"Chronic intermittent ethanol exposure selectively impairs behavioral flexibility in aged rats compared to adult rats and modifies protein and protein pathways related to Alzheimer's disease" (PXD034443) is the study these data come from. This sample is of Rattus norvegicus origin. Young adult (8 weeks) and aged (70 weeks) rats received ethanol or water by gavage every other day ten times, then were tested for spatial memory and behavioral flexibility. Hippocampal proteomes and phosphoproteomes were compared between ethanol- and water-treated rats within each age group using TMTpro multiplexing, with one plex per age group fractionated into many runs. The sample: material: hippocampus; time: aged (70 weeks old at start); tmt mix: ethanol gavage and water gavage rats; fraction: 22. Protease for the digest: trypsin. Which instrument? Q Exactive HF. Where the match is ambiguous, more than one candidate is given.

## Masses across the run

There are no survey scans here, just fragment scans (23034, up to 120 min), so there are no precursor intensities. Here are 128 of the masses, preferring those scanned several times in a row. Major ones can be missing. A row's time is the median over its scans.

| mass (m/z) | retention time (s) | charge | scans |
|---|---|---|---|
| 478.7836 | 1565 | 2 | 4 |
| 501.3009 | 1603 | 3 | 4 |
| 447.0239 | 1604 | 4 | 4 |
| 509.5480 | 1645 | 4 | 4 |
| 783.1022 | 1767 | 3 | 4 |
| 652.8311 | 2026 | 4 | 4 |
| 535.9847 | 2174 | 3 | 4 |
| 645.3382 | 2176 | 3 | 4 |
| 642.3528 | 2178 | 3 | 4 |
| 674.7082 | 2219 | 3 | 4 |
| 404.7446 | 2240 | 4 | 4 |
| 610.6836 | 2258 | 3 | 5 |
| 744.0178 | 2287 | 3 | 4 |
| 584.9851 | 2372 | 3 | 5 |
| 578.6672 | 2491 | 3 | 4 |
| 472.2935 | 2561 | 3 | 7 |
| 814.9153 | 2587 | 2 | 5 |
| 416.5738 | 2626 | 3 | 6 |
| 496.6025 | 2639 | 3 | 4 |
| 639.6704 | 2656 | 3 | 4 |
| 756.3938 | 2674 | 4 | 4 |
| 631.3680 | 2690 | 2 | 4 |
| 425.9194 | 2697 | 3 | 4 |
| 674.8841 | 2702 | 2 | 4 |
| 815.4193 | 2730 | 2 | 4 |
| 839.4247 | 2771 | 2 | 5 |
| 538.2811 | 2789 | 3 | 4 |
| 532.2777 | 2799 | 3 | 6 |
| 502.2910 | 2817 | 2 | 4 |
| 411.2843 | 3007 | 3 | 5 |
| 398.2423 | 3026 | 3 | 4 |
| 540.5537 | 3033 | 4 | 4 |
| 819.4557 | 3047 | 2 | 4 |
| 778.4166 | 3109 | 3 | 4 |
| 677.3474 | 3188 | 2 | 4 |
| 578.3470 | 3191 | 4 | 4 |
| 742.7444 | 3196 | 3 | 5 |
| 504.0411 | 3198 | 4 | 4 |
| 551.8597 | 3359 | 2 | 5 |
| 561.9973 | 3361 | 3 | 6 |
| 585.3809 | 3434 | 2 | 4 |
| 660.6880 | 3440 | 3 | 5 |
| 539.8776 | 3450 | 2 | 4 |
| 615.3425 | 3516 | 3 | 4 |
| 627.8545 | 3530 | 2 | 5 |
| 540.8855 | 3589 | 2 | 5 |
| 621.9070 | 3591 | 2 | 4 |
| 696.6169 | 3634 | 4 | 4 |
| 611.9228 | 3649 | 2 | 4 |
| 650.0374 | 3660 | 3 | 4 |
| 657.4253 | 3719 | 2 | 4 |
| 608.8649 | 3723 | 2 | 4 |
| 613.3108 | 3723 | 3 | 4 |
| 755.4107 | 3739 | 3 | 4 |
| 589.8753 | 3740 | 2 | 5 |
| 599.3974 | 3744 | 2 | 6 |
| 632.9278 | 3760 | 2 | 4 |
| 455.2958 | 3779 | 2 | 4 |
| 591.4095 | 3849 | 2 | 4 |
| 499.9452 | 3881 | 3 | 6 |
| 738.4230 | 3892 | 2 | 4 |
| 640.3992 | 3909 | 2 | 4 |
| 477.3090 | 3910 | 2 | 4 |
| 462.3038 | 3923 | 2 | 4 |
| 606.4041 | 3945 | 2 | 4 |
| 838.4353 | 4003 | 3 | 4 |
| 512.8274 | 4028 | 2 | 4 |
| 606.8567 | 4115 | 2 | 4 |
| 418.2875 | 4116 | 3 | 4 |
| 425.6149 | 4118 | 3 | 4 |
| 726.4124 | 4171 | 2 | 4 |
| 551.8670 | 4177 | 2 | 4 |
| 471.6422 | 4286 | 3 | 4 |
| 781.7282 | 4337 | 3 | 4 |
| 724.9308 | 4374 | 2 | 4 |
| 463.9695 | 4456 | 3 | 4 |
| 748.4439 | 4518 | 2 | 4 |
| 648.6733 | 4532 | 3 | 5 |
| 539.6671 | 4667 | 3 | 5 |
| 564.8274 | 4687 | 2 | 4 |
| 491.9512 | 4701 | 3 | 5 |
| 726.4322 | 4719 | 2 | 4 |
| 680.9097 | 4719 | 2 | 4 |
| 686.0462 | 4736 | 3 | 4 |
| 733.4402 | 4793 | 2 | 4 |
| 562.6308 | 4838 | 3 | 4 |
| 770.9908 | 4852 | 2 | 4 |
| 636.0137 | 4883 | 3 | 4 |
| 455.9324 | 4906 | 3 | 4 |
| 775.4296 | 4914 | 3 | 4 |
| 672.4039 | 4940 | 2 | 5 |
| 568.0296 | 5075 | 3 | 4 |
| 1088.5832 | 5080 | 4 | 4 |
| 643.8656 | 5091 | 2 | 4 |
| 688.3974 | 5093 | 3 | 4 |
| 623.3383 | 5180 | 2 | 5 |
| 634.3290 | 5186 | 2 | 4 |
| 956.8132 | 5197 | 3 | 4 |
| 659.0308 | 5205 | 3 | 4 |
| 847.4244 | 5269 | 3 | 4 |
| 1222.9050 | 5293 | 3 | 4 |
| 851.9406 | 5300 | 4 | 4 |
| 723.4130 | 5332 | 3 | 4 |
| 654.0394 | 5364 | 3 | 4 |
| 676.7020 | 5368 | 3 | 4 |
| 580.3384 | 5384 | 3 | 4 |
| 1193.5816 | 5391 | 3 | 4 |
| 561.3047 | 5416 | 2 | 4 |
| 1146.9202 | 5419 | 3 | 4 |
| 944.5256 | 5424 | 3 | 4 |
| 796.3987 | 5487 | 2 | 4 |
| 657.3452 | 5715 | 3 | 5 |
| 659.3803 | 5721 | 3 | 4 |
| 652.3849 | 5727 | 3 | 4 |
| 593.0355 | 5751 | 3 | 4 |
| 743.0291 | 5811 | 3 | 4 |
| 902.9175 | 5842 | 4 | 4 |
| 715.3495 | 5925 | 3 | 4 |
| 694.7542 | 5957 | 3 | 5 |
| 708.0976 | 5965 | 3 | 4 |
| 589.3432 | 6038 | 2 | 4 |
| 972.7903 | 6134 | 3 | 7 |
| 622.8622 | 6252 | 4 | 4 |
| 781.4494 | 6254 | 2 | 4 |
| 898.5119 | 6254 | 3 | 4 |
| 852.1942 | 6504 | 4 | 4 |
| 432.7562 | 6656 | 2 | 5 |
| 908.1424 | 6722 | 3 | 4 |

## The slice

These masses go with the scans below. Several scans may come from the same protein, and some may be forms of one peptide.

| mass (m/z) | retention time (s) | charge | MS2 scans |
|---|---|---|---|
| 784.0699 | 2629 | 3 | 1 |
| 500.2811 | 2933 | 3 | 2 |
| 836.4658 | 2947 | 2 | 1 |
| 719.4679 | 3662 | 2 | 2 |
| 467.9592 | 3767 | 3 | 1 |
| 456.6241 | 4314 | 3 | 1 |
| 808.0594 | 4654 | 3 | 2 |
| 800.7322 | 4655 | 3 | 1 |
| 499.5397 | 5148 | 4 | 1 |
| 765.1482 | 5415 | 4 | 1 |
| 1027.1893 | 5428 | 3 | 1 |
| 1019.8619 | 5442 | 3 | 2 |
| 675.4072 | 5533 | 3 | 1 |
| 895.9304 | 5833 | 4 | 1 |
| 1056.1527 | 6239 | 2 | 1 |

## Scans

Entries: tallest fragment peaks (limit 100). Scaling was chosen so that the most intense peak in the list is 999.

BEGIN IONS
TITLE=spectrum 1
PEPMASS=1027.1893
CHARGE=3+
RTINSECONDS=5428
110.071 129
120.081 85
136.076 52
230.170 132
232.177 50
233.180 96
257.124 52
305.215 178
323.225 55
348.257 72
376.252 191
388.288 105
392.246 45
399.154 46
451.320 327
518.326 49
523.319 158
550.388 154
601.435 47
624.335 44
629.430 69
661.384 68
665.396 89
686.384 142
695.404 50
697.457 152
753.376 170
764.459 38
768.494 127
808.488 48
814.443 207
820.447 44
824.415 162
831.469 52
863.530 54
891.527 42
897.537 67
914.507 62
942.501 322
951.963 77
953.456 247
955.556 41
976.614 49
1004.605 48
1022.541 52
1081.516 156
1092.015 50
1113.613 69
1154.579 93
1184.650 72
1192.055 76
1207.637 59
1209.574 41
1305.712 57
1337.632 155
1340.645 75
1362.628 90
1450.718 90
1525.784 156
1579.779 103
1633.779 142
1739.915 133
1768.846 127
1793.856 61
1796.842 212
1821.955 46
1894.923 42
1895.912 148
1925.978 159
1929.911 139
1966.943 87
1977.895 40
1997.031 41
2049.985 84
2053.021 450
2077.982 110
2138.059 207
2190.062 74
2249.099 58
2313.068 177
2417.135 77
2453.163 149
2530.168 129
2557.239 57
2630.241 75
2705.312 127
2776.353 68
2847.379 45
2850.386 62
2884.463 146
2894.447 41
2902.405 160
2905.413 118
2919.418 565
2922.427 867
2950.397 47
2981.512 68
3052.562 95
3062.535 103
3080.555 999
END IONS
Assignments: none made
First choice: unassigned

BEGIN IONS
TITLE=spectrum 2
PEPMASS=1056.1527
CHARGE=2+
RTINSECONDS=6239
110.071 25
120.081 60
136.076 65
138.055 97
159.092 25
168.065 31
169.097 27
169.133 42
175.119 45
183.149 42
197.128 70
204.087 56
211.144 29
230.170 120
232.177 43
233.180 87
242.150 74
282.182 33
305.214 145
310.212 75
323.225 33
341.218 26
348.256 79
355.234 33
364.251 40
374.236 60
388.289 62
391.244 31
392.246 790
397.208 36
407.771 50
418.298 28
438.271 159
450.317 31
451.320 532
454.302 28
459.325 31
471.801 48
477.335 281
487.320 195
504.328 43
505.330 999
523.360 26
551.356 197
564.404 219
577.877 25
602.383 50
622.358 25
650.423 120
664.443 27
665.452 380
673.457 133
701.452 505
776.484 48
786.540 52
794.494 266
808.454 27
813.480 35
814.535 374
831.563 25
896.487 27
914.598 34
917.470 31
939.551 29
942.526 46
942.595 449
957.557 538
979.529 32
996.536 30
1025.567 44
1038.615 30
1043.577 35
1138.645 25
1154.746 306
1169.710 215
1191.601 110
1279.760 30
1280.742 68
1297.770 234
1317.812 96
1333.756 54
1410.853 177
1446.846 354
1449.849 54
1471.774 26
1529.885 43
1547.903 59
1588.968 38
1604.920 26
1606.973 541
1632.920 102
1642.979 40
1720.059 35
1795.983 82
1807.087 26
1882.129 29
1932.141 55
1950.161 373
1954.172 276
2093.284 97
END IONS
Assignments: y1 +K(tmtpro) 451.320 | y2 +L 564.404 | y3 +T 665.452 | y4 +E 794.494 | y5 +Y 957.557 | y7 +IV 1169.710 | y8 +Q 1297.770 | y9 +I 1410.853 | y11 +PV 1606.973 | y12 +I 1720.059 | b1 +(tmtpro)-S 392.246 | b2 +I 505.330 | b3 +P 602.383 | b4 +V 701.452 | b5 +I 814.535 | b6 +Q 942.595 | b8 +IV 1154.746 | b9 +Y 1317.812 | b10 +E 1446.846 | b11 +T 1547.903 | y4-H2O 776.484 | y5-H2O 939.551 | y6-H2O 1038.615 | y8-H2O 1279.760 | y8-NH3 1280.742 | y11-H2O 1588.968 | b2-H2O 487.320 | b11-H2O 1529.885 | b12-H2O 1642.979 | a1 364.251 | a2 477.335 | a4 673.457 | a5 786.540 | a6 914.598 | internal PV-CO 169.133 | internal IP-CO 183.149 | internal PV 197.128 | internal IP 211.144 | internal IQ 242.150 | internal IPV 310.212 | internal VIQ 341.218 | internal IQI 355.234 | internal PVIQ 438.271 | internal VIQI 454.302 | internal PVIQI 551.356 | internal PVIQIV 650.423 | imm Y 136.076 | intact tag 305.214
First choice: (tmtpro)-SIPVIQIVYETLK(tmtpro) (prob. 99%)

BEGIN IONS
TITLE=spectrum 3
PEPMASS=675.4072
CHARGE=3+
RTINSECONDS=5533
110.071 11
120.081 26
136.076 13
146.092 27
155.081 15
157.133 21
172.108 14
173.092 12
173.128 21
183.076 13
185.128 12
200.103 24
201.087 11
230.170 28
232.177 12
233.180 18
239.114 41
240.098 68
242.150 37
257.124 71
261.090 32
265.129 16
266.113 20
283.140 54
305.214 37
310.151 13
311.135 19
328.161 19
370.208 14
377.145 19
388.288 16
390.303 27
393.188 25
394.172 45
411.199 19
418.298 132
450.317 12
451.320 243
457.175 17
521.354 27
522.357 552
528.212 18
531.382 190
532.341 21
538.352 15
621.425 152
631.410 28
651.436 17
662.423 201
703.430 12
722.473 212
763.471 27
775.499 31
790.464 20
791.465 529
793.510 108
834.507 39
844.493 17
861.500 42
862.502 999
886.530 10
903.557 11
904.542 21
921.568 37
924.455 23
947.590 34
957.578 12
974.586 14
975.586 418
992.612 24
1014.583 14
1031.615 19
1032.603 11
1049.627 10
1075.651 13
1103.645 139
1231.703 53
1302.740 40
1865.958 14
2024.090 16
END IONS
Assignments: y1 +K(tmtpro) 451.320 | y2 +A 522.357 | y3 +V 621.425 | y4 +T 722.473 | y5 +A 793.510 | y6 +Q 921.568 | y7 +Q 1049.627 | b1 +(tmtpro)-I 418.298 | b2 +I 531.382 | b3 +M 662.423 | b4 +E 791.465 | b5 +A 862.502 | b6 +I 975.586 | b7 +Q 1103.645 | b8 +Q 1231.703 | b9 +A 1302.740 | y5-H2O 775.499 | y6-H2O 903.557 | y6-NH3 904.542 | y7-H2O 1031.615 | y7-NH3 1032.603 | b5-H2O 844.493 | b6-H2O 957.578 | a1 390.303 | a4 763.471 | a5 834.507 | a6 947.590 | a7 1075.651 | internal AT-H2O 155.081 | internal AI-CO 157.133 | internal QA-CO 172.108 | internal AT 173.092 | internal EA-H2O 183.076 | internal AI 185.128 | internal QA 200.103 | internal EA 201.087 | internal IQ 242.150 | internal QQ 257.124 | internal ME 261.090 | internal QQA 328.161 | internal IQQ 370.208 | intact tag 305.214
First choice: (tmtpro)-IIMEAIQQATVAK(tmtpro) (prob. 99%)

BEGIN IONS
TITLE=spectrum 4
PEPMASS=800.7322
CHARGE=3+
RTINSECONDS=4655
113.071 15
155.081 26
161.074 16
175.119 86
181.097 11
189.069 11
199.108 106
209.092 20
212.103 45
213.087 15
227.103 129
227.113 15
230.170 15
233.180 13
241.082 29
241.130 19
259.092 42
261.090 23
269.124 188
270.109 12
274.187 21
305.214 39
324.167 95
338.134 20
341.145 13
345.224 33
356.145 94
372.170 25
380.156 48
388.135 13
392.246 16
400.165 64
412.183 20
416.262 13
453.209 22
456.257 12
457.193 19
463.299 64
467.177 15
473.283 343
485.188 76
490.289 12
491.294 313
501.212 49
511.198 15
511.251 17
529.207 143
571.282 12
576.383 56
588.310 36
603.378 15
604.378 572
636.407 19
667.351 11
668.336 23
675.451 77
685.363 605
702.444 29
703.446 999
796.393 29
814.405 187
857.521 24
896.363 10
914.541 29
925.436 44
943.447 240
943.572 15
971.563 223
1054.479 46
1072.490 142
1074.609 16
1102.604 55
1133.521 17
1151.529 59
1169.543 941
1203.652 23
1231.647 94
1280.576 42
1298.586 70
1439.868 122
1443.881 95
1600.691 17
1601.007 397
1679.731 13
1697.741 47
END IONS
Assignments: y1 +R 175.119 | y2 +V 274.187 | y3 +A 345.224 | y4 +A 416.262 | y5 +G 473.283 | y6 +D 588.310 | y7 +P 685.363 | y8 +E 814.405 | y9 +E 943.447 | y10 +E 1072.490 | y11 +P 1169.543 | y12 +E 1298.586 | y16 1600.691 | y17 +P 1697.741 | b1 +(tmtpro)-W 491.294 | b2 +I 604.378 | b3 +V 703.446 | b5 +PG 857.521 | b6 +G 914.541 | b7 +G 971.563 | b8 +M 1102.604 | b9 +E 1231.647 | y5-NH3 456.257 | y6-NH3 571.282 | y7-H2O 667.351 | y7-NH3 668.336 | y8-H2O 796.393 | y9-H2O 925.436 | y10-H2O 1054.479 | y11-H2O 1151.529 | y12-H2O 1280.576 | y17-H2O 1679.731 | a1 463.299 | a2 576.383 | a3 675.451 | a7 943.572 | a8 1074.609 | a9 1203.652 | internal PG 155.081 | internal GM-CO 161.074 | internal GM 189.069 | internal EP-CO 199.108 | internal EP-H2O 209.092 | internal PGG 212.103 | internal PD 213.087 | internal EP 227.103 | internal EE-H2O 241.082 | internal EE 259.092 | internal ME 261.090 | internal PGGG 269.124 | internal PDG 270.109 | internal EPE-H2O 338.134 | internal PDGA 341.145 | internal EPE 356.145 | internal EEE 388.135 | internal PGGGM 400.165 | internal PDGAA 412.183 | internal EPEE 485.188 | internal PDGAAV 511.251 | internal PGGGME 529.207 | intact tag 305.214
First choice: (tmtpro)-WIVPGGGMEPEEEPDGAAVR (prob. 99%)

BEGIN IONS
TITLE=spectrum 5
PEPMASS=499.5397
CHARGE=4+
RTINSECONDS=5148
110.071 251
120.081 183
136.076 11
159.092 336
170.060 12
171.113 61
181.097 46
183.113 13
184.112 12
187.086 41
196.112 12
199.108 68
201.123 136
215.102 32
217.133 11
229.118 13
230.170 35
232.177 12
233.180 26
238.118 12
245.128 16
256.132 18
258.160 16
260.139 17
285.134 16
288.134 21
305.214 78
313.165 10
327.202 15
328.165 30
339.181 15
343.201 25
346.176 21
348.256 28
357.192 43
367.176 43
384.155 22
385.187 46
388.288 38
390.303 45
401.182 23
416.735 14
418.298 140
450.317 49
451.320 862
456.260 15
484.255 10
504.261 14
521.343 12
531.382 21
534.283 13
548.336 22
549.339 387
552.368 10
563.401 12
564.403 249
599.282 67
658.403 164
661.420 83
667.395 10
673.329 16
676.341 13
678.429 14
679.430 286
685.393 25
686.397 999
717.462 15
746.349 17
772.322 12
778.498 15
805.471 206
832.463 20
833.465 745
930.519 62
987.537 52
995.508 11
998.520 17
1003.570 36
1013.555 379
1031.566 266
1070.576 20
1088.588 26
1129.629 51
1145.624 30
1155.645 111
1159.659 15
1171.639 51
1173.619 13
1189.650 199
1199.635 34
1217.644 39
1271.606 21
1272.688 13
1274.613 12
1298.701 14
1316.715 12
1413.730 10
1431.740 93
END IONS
Assignments: y1 +K(tmtpro) 451.320 | y2 +L 564.403 | y3 +D 679.430 | y4 +V 778.498 | b1 +(tmtpro)-I 418.298 | b2 +M 549.339 | b3 +H 686.397 | b4 +F 833.465 | b5 +P 930.519 | b6 +T 1031.566 | b7 +W 1217.644 | b8 +V 1316.715 | b9 +D 1431.740 | y3-H2O 661.420 | b6-H2O 1013.555 | b7-H2O 1199.635 | b8-H2O 1298.701 | b9-H2O 1413.730 | a1 390.303 | a2 521.343 | a3 658.403 | a4 805.471 | a6 1003.570 | a7 1189.650 | internal PT-CO 171.113 | internal PT-H2O 181.097 | internal PT 199.108 | internal DL-CO 201.123 | internal VD 215.102 | internal FP-CO 217.133 | internal DL 229.118 | internal FP 245.128 | internal TW-CO 260.139 | internal HF 285.134 | internal TW 288.134 | internal FPT-H2O 328.165 | internal FPT 346.176 | internal PTW-H2O 367.176 | internal PTW 385.187 | internal WVD 401.182 | internal PTWV 484.255 | internal PTWVD 599.282 | imm H 110.071 | imm F 120.081 | imm W 159.092 | intact tag 305.214
First choice: (tmtpro)-IMHFPTWVDLK(tmtpro) (prob. 99%)

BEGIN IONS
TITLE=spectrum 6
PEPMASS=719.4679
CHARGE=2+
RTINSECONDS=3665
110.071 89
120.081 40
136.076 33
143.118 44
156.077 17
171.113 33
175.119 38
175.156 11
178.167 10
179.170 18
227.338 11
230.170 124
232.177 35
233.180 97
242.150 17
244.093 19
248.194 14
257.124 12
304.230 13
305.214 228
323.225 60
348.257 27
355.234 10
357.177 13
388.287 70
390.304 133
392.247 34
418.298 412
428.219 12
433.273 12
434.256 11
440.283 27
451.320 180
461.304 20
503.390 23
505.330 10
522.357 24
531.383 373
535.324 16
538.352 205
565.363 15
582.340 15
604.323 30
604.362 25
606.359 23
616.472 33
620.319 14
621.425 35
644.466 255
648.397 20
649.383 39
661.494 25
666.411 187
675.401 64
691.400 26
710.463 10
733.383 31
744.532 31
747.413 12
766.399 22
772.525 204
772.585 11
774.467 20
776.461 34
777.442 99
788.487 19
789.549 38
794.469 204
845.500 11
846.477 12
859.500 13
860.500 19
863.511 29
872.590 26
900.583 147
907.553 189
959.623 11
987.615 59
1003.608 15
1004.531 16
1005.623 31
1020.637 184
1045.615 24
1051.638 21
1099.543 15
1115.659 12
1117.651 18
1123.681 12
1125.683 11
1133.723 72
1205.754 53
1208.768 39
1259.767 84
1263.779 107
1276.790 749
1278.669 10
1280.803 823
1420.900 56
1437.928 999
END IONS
Assignments: y1 +K(tmtpro) 451.320 | y2 +S 538.352 | y3 +Q 666.411 | y4 +Q 794.469 | y5 +L 907.553 | y6 +L 1020.637 | b1 +(tmtpro)-L 418.298 | b2 +L 531.383 | b3 +L 644.466 | b4 +Q 772.525 | b5 +Q 900.583 | b6 +S 987.615 | y3-H2O 648.397 | y3-NH3 649.383 | y4-H2O 776.461 | y4-NH3 777.442 | y6-NH3 1003.608 | a1 390.304 | a2 503.390 | a3 616.472 | a4 744.532 | a5 872.590 | a6 959.623 | precursor-H2O(2+) 710.463 | precursor 1437.928 | internal LLQ 355.234 | intact tag 305.214
First choice: (tmtpro)-LLLQQSK(tmtpro) (prob. 99%)

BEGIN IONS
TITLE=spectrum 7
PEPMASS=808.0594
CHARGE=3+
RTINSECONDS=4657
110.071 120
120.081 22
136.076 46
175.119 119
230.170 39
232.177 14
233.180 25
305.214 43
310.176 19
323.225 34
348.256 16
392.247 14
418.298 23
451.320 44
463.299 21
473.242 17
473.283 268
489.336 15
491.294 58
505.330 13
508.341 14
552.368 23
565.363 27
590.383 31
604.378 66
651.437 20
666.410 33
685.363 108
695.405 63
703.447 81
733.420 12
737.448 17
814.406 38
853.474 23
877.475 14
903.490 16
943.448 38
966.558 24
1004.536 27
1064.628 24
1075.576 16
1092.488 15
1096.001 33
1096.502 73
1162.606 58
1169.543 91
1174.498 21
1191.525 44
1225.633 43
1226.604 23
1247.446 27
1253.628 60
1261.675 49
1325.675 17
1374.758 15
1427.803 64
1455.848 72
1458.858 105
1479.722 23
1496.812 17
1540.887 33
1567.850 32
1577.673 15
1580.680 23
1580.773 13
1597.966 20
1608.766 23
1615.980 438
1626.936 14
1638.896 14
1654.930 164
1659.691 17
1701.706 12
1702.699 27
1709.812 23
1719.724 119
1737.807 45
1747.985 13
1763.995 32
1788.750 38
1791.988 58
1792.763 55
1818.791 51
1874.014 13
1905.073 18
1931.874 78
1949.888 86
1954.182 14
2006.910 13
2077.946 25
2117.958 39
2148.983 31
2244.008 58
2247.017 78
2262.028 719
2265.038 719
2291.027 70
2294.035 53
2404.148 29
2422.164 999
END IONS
Relative to scan 4, this peptide measures about 21.98 Da heavier. Shared peaks include scan 4's b2, b3, y1, y5, y7, y8, y9 and y11. Shifted by that mass: scan 4's b9 to 1253.628, y17 to 1719.724.
Assignments: y1 +R 175.119 | y5 473.283 | y7 +PD 685.363 | y8 +E 814.406 | y9 +E 943.448 | y11 +PE 1169.543 | y17 1719.724 | y18 +V 1818.791 | y19 +I 1931.874 | b1 +(tmtpro)-W 491.294 | b2 +I 604.378 | b3 +V 703.447 | b9 1253.628 | b11 +PE 1479.722 | b12 +E 1608.766 | b13 +E 1737.807 | b15 +PD 1949.888 | b16 +G 2006.910 | b17 +A 2077.946 | b18 +A 2148.983 | y17-H2O 1701.706 | y17-NH3 1702.699 | a1 463.299 | a9 1225.633 | a12 1580.773 | a13 1709.812 | precursor 2422.164 | intact tag 305.214
First choice: (tmtpro)-WIVPGGGMEPEEEPDGAAVR plus a sodium ion in place of a proton (+21.982 Da), site not determined (prob. 90%)

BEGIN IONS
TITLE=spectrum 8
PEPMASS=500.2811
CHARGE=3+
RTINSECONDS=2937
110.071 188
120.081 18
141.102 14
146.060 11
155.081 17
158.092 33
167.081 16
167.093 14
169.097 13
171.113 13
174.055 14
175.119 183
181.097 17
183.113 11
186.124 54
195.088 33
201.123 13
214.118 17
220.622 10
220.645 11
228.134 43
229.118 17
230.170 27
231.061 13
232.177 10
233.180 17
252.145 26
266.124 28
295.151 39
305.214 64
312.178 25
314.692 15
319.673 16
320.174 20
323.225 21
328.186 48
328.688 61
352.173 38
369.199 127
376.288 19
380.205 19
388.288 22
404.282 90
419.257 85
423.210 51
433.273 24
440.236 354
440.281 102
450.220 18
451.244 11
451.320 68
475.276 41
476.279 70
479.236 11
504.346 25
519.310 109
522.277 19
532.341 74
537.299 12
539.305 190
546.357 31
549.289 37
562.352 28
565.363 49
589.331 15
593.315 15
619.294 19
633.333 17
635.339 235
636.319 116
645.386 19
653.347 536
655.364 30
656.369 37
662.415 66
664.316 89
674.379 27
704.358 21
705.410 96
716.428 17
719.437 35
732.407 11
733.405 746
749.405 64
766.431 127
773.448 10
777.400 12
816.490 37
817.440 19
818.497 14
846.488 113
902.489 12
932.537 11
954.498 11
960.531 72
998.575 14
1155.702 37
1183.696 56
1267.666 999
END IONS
Assignments: y1 +R 175.119 | y2 +H 312.178 | y3 +G 369.199 | y4 +A 440.236 | y4(2+) 220.622 | y5 +V 539.305 | y6 +N 653.347 | y7 +I 766.431 | b1 +(tmtpro)-V 404.282 | b2 +D 519.310 | b4 +DV 733.405 | b5 +I 846.488 | b6 +N 960.531 | y1-NH3 158.092 | y2-NH3 295.151 | y3-NH3 352.173 | y4-NH3 423.210 | y5-NH3 522.277 | y6-NH3 636.319 | y7-NH3 749.405 | a1 376.288 | a4 705.410 | a5 818.497 | a6 932.537 | internal GH-CO 167.093 | internal VA 171.113 | internal NV-CO 186.124 | internal GH 195.088 | internal NV 214.118 | internal IN 228.134 | internal DD 231.061 | internal AGH 266.124 | internal DVI 328.186 | imm H 110.071 | intact tag 305.214
First choice: (tmtpro)-VDDVINVAGHR (prob. 99%)
Probable second peptide in the scan: (tmtpro)-QLHIDALETR (3+, m/z 500.62): b2 546.357 | y5 589.331 | y6 704.358 | y7 817.440 | y8 954.498

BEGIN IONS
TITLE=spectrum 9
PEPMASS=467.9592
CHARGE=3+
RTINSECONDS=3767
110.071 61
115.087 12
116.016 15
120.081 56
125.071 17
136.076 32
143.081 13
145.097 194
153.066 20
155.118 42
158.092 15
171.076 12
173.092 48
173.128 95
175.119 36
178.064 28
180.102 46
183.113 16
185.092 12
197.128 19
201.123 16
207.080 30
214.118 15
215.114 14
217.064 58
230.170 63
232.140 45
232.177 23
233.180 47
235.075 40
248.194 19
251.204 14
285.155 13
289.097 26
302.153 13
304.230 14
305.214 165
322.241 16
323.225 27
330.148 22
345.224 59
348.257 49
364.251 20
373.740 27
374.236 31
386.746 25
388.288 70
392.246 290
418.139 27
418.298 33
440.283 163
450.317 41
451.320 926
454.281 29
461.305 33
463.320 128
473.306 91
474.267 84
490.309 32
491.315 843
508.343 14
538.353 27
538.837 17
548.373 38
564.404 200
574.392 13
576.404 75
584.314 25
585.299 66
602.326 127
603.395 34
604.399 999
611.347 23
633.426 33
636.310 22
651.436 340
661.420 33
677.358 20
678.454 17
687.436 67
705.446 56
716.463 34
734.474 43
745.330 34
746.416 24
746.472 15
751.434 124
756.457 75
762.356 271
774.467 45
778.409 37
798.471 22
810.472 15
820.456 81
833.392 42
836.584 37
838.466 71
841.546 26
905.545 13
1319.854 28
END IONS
Assignments: y1 +K(tmtpro) 451.320 | y2 +L 564.404 | y3 +S 651.436 | y4 +M(ox) 798.471 | b1 +(tmtpro)-S 392.246 | b2 +V 491.315 | b3 +L 604.399 | b4 +M(ox) 751.434 | b5 +S 838.466 | y3-H2O 633.426 | y4-CH4SO 734.474 | b2-H2O 473.306 | b4-CH4SO 687.436 | b5-CH4SO 774.467 | b5-H2O 820.456 | a1 364.251 | a2 463.320 | a3 576.404 | a5 810.472 | internal SL-CO 173.128 | internal SL-H2O 183.113 | internal SL 201.123 | internal M(ox)S-CO 207.080 | internal M(ox)S-H2O 217.064 | internal M(ox)S 235.075 | intact tag 305.214
First choice: (tmtpro)-SVLM(ox)SLK(tmtpro) (prob. 99%)

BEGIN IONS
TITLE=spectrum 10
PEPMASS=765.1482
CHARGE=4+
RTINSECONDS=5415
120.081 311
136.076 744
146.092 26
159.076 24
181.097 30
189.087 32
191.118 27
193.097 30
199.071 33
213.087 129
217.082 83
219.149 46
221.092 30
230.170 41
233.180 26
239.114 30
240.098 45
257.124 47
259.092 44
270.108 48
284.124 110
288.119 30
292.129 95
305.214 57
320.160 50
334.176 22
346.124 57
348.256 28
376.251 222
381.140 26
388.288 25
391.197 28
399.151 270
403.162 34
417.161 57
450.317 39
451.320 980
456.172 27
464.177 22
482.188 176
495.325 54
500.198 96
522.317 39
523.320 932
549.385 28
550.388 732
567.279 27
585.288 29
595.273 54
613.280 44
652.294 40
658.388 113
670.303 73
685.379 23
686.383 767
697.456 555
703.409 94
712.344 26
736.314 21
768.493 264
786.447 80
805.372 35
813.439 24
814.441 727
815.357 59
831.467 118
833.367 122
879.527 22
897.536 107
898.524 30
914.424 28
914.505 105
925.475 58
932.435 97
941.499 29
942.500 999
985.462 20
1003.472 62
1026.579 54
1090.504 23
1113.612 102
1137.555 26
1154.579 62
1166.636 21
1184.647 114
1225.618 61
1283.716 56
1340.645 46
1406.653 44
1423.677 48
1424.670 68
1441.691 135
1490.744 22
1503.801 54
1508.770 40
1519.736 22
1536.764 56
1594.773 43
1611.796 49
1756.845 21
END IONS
Assignments: y1 +K(tmtpro) 451.320 | y2 +V 550.388 | y3 +F 697.456 | y4 +A 768.493 | y5 +E 897.536 | y6 +E 1026.579 | y7 +S 1113.612 | y8 +A 1184.647 | y9 +V 1283.716 | y11 +GY 1503.801 | b1 +(tmtpro)-A 376.251 | b2 +F 523.320 | b3 +Y 686.383 | b4 +Q 814.441 | b5 +Q 942.500 | b7 +PD 1154.579 | b8 +A 1225.618 | b9 +D 1340.645 | b10 +T 1441.691 | b12 +IG 1611.796 | y5-H2O 879.527 | y8-H2O 1166.636 | b5-NH3 925.475 | b7-NH3 1137.555 | b10-H2O 1423.677 | b10-NH3 1424.670 | b11-H2O 1536.764 | b12-NH3 1594.773 | b13-H2O 1756.845 | a1 348.256 | a2 495.325 | a3 658.388 | a4 786.447 | a5 914.505 | internal AS 159.076 | internal DT-CO 189.087 | internal GY-CO 193.097 | internal DT-H2O 199.071 | internal PD 213.087 | internal DT 217.082 | internal GY 221.092 | internal QQ 257.124 | internal EE 259.092 | internal ADT-H2O 270.108 | internal PDA 284.124 | internal ADT 288.119 | internal YQ 292.129 | internal GYV 320.160 | internal IGY 334.176 | internal SEE 346.124 | internal GYVA 391.197 | internal PDAD 399.151 | internal ASEE 417.161 | internal PDADT 500.198 | internal PDADTI 613.280 | imm F 120.081 | imm Y 136.076 | intact tag 305.214
First choice: (tmtpro)-AFYQQPDADTIGYVASEEAFVK(tmtpro) (prob. 99%)

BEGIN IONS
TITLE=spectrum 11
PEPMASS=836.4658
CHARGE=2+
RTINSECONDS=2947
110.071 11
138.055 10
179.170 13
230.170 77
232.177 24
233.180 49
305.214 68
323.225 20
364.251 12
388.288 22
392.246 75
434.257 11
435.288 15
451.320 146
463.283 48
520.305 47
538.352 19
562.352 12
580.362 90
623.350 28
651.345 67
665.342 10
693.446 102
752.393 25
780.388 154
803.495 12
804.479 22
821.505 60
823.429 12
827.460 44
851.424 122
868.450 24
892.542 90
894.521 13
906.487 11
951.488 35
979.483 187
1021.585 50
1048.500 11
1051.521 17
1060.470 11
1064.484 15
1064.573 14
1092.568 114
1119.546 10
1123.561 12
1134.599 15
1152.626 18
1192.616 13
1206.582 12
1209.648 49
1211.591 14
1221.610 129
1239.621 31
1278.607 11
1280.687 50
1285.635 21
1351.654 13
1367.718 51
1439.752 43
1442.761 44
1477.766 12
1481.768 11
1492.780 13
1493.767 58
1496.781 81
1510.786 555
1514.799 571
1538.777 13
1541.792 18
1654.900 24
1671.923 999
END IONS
Assignments: y1 +K(tmtpro) 451.320 | y2 +E 580.362 | y3 +L 693.446 | y4 +Q 821.505 | y5 +A 892.542 | y6 +E 1021.585 | y7 +M 1152.626 | y8 +G 1209.648 | y9 +A 1280.687 | b1 +(tmtpro)-S 392.246 | b2 +A 463.283 | b3 +G 520.305 | b4 +M 651.345 | b5 +E 780.388 | b6 +A 851.424 | b7 +Q 979.483 | b8 +L 1092.568 | b9 +E 1221.610 | y2-H2O 562.352 | y4-H2O 803.495 | y4-NH3 804.479 | y8-NH3 1192.616 | a1 364.251 | a2 435.288 | a4 623.350 | a5 752.393 | a6 823.429 | a7 951.488 | a8 1064.573 | precursor-H2O(2+) 827.460 | precursor 1671.923 | intact tag 305.214
First choice: (tmtpro)-SAGMEAQLEK(tmtpro) (prob. 99%)
Probable second peptide in the scan: (tmtpro)-EGSSIGAIDSK(tmtpro) (2+, m/z 836.47): y2 538.352 | b4 665.342 | y6 894.521 | b7 906.487 | b9 1134.599

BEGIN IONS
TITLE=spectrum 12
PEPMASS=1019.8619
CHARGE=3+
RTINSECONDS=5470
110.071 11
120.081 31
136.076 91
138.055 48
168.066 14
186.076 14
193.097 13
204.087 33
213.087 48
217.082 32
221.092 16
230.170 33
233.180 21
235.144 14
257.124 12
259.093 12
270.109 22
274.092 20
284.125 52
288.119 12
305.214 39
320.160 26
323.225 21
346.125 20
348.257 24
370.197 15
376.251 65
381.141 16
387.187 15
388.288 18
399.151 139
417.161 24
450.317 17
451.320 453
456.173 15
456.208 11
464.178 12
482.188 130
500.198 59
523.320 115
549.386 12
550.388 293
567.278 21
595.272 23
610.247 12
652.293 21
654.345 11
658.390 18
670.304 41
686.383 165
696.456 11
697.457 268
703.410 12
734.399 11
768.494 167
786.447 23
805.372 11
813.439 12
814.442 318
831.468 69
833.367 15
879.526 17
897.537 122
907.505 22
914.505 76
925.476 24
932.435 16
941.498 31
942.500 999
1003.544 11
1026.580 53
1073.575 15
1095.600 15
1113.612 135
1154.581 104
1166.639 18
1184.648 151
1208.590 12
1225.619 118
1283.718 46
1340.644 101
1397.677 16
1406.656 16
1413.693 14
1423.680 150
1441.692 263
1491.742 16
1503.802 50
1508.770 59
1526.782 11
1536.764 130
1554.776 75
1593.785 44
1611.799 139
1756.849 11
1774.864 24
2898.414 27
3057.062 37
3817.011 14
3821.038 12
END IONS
The same neutral mass as scan 10, in a different charge state. The peaks in common include scan 10's y3, y4, y5, y6, y7, y8, y9 and y11.
Assignments: y1 +K(tmtpro) 451.320 | y2 +V 550.388 | y3 +F 697.457 | y4 +A 768.494 | y5 +E 897.537 | y6 +E 1026.580 | y7 +S 1113.612 | y8 +A 1184.648 | y9 +V 1283.718 | y11 +GY 1503.802 | b1 +(tmtpro)-A 376.251 | b2 +F 523.320 | b3 +Y 686.383 | b4 +Q 814.442 | b5 +Q 942.500 | b7 +PD 1154.581 | b8 +A 1225.619 | b9 +D 1340.644 | b10 +T 1441.692 | b11 +I 1554.776 | b12 +G 1611.799 | b13 +Y 1774.864 | y5-H2O 879.526 | y7-H2O 1095.600 | y8-H2O 1166.639 | b5-NH3 925.476 | b8-NH3 1208.590 | b10-H2O 1423.680 | b11-H2O 1536.764 | b12-H2O 1593.785 | b13-H2O 1756.849 | a1 348.257 | a3 658.390 | a4 786.447 | a5 914.505 | a10 1413.693 | a11 1526.782 | internal GY-CO 193.097 | internal PD 213.087 | internal DT 217.082 | internal GY 221.092 | internal QQ 257.124 | internal EE 259.093 | internal ADT-H2O 270.109 | internal PDA 284.125 | internal ADT 288.119 | internal GYV 320.160 | internal SEE 346.125 | internal DTIG 387.187 | internal PDAD 399.151 | internal ASEE 417.161 | internal PDADT 500.198 | imm F 120.081 | imm Y 136.076 | intact tag 305.214
First choice: (tmtpro)-AFYQQPDADTIGYVASEEAFVK(tmtpro) (prob. 99%)

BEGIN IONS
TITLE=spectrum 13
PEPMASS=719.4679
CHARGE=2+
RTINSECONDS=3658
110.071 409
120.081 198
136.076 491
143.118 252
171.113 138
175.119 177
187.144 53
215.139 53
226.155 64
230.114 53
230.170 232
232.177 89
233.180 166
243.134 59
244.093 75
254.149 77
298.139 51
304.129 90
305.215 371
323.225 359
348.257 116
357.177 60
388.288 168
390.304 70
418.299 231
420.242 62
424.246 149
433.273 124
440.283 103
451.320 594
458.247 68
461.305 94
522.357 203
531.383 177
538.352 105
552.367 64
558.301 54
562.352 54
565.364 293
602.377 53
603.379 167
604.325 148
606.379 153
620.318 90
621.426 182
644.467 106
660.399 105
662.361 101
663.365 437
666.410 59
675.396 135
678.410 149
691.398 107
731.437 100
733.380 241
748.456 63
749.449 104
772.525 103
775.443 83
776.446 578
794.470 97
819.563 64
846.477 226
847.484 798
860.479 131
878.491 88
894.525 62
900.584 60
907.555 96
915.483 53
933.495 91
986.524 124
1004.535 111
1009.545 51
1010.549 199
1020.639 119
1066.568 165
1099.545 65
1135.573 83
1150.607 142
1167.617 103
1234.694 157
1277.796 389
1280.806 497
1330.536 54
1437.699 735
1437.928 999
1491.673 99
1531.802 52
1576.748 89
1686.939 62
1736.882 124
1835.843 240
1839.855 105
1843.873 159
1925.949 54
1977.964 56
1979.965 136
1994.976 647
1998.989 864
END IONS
Same precursor as scan 6 and at about the same time. Recurring here: that scan's b4, b5, y1, y2, y3, y4, y5 and y6.
Assignments: y1 +K(tmtpro) 451.320 | y2 +S 538.352 | y3 +Q 666.410 | y4 +Q 794.470 | y5 +L 907.555 | y6 +L 1020.639 | b1 +(tmtpro)-L 418.299 | b2 +L 531.383 | b3 +L 644.467 | b4 +Q 772.525 | b5 +Q 900.584 | a1 390.304 | precursor 1437.928 | intact tag 305.215
First choice: (tmtpro)-LLLQQSK(tmtpro) (prob. 90%)

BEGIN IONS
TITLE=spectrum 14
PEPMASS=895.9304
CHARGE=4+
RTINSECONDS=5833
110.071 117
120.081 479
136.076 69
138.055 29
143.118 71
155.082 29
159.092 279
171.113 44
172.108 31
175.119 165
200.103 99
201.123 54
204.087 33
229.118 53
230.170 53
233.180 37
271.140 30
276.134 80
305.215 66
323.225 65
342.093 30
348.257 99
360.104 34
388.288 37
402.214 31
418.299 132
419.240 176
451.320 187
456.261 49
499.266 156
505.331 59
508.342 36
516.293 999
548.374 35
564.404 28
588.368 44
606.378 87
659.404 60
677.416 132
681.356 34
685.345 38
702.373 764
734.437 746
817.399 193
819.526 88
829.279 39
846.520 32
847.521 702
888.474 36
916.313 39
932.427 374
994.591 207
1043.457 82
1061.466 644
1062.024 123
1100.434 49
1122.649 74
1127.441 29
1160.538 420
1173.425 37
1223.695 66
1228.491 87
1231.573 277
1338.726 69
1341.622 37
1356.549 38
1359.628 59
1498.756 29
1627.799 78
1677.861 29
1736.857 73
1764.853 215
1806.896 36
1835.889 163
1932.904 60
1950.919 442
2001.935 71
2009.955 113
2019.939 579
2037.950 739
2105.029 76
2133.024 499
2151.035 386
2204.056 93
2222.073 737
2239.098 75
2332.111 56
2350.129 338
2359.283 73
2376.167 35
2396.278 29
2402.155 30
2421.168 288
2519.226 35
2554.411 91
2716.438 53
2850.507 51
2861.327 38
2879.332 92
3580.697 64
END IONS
Assignments: y1 +R 175.119 | y3 +PF 419.240 | y4 +P 516.293 | y5 +W 702.373 | y6 +D 817.399 | y7 +D 932.427 | y8 +E 1061.466 | y9 +V 1160.538 | y10 +A 1231.573 | y11 +Q 1359.628 | b1 +(tmtpro)-L 418.299 | b2 +S 505.331 | b3 +T 606.378 | b4 +A 677.416 | b5 +G 734.437 | b6 +L 847.521 | b7 +F 994.591 | b8 +Q 1122.649 | b9 +T 1223.695 | b10 +D 1338.726 | b11 +C(cam) 1498.756 | b12 +E 1627.799 | b13 +H 1764.853 | b14 +A 1835.889 | b15 +D 1950.919 | b16 +S 2037.950 | b17 +L 2151.035 | b18 +A 2222.073 | b19 +Q 2350.129 | b20 +A 2421.168 | b24 2879.332 | y3-NH3 402.214 | y4-NH3 499.266 | y5-NH3 685.345 | y8-H2O 1043.457 | y11-H2O 1341.622 | b3-H2O 588.368 | b4-H2O 659.404 | b15-H2O 1932.904 | b16-H2O 2019.939 | b17-H2O 2133.024 | b18-H2O 2204.056 | b19-H2O 2332.111 | b24-H2O 2861.327 | a6 819.526 | a13 1736.857 | a16 2009.955 | precursor 3580.697 | internal GL-CO 143.118 | internal GL 171.113 | internal AQ-CO 172.108 | internal AQ 200.103 | internal SL 201.123 | internal VE 229.118 | internal AQA 271.140 | internal FQ 276.134 | internal EDD-H2O 342.093 | internal EDD 360.104 | imm H 110.071 | imm F 120.081 | imm W 159.092 | intact tag 305.215
First choice: (tmtpro)-LSTAGLFQTDC(cam)EHADSLAQAVEDDWPPFR (prob. 99%)

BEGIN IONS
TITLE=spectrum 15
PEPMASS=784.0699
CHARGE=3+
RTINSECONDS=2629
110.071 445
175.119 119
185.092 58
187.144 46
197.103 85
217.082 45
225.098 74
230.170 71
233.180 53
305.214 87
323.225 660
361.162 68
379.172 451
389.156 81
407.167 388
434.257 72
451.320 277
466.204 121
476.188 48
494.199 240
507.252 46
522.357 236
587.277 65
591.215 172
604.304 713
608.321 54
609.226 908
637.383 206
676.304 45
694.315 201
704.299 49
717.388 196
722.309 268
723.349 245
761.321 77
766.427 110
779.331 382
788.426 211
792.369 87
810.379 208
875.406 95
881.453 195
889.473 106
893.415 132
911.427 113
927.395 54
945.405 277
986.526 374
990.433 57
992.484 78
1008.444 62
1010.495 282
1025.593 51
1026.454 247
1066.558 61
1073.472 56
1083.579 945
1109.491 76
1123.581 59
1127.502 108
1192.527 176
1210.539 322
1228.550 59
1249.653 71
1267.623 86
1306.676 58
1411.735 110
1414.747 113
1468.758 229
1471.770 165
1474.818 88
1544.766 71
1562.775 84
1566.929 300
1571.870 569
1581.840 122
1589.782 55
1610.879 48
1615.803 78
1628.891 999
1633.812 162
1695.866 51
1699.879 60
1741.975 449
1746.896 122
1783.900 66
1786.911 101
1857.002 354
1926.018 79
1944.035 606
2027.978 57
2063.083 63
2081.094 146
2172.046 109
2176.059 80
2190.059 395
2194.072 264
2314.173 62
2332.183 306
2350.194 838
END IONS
Assignments: y1 +R 175.119 | y5 507.252 | y6 +P 604.304 | y7 +L 717.388 | y8 +A 788.426 | y9 +T 889.473 | y10 +P 986.526 | y11 +P 1083.579 | b10 1267.623 | b13 +PPT 1562.775 | b14 +A 1633.812 | b15 +L 1746.896 | y6-NH3 587.277 | y11-NH3 1066.558 | y13-H2O 1249.653 | y14-H2O 1306.676 | b13-H2O 1544.766 | b14-H2O 1615.803 | precursor 2350.194 | imm H 110.071 | intact tag 305.214
First choice: (tmtpro)-Q(-nh3)ASHSDLGPSPPTALPSSASR (prob. 35%) or something unlisted (prob. 65%)

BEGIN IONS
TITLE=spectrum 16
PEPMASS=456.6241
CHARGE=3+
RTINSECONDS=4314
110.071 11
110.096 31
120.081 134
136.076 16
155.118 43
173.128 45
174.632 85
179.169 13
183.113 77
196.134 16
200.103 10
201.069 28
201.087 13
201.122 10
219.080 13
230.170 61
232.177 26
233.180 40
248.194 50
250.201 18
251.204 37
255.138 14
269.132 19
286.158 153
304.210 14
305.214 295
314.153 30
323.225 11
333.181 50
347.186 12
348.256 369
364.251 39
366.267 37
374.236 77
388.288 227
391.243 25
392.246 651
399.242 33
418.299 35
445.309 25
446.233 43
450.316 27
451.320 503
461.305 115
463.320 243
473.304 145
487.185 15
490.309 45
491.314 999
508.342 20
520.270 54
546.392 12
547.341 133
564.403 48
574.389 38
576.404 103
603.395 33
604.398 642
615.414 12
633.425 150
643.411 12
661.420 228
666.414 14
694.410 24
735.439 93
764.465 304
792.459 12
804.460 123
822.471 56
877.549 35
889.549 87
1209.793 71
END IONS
Relative to scan 9, this peptide measures about 34.01 Da lighter. Shared peaks include scan 9's b1, b2, b3, y1 and y2. Moved by the same mass: that scan's b5 to 804.460, y4 to 764.465.
Assignments: y1 +K(tmtpro) 451.320 | y2 +L 564.403 | y3 +S(-h2o) 633.425 | y4 +M 764.465 | y5 +L 877.549 | b1 +(tmtpro)-S 392.246 | b2 +V 491.314 | b3 +L 604.398 | b4 +M 735.439 | b5 +S(-h2o) 804.460 | y2-H2O 546.392 | y3-H2O 615.414 | b2-H2O 473.304 | a1 364.251 | a2 463.320 | a3 576.404 | internal S(-h2o)L-CO 155.118 | internal S(-h2o)L 183.113 | internal MS(-h2o) 201.069 | internal LMS(-h2o) 314.153 | intact tag 305.214
First choice: (tmtpro)-SVLMS(-h2o)LK(tmtpro) (prob. 85%) or something unlisted (prob. 15%)

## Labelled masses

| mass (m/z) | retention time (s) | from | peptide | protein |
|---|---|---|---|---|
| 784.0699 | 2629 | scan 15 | (tmtpro)-Q(-nh3)ASHSDLGPSPPTALPSSASR (only a guess) | Cttnbp2, if the peptide is right |
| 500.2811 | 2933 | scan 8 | (tmtpro)-VDDVINVAGHR | Acss3 |
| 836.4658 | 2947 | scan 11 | (tmtpro)-SAGMEAQLEK(tmtpro) | Cttnbp2 |
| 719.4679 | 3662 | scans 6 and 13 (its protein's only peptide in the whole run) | (tmtpro)-LLLQQSK(tmtpro) | Arhgef18 (rests on one peptide) |
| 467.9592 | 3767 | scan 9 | (tmtpro)-SVLM(ox)SLK(tmtpro) | Cltb |
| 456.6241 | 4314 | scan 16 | (tmtpro)-SVLMS(-h2o)LK(tmtpro) | Cltb |
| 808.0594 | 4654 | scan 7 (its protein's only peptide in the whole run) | (tmtpro)-WIVPGGGMEPEEEPDGAAVR, carrying a sodium ion in place of a proton (+21.982 Da) at an undetermined site | Nudt11 (rests on one peptide) |
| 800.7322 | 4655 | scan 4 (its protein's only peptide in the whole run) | (tmtpro)-WIVPGGGMEPEEEPDGAAVR | Nudt11 (rests on one peptide) |
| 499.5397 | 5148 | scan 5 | (tmtpro)-IMHFPTWVDLK(tmtpro) | Ddx1 |
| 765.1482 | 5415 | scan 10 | (tmtpro)-AFYQQPDADTIGYVASEEAFVK(tmtpro) | Cltb |
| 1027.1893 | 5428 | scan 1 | not assigned | - |
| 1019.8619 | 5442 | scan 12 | (tmtpro)-AFYQQPDADTIGYVASEEAFVK(tmtpro) | Cltb |
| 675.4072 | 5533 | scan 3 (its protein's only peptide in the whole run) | (tmtpro)-IIMEAIQQATVAK(tmtpro) | Pnpt1 (rests on one peptide) |
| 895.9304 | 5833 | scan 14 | (tmtpro)-LSTAGLFQTDC(cam)EHADSLAQAVEDDWPPFR | Llgl1 |
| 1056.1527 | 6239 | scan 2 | (tmtpro)-SIPVIQIVYETLK(tmtpro) | Ddx1 |

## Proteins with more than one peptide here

- Scans 2 and 5: 2 peptides of ATP-dependent RNA helicase DDX1 (Ddx1, Q641Y8). These scans cover residues 57-69 and 422-432 of its 740 residues.
- Scans 9, 10, 12 and 16: 2 peptides of Clathrin light chain B (Cltb, P08082). These scans cover residues 160-181 and 217-223 of its 229 residues.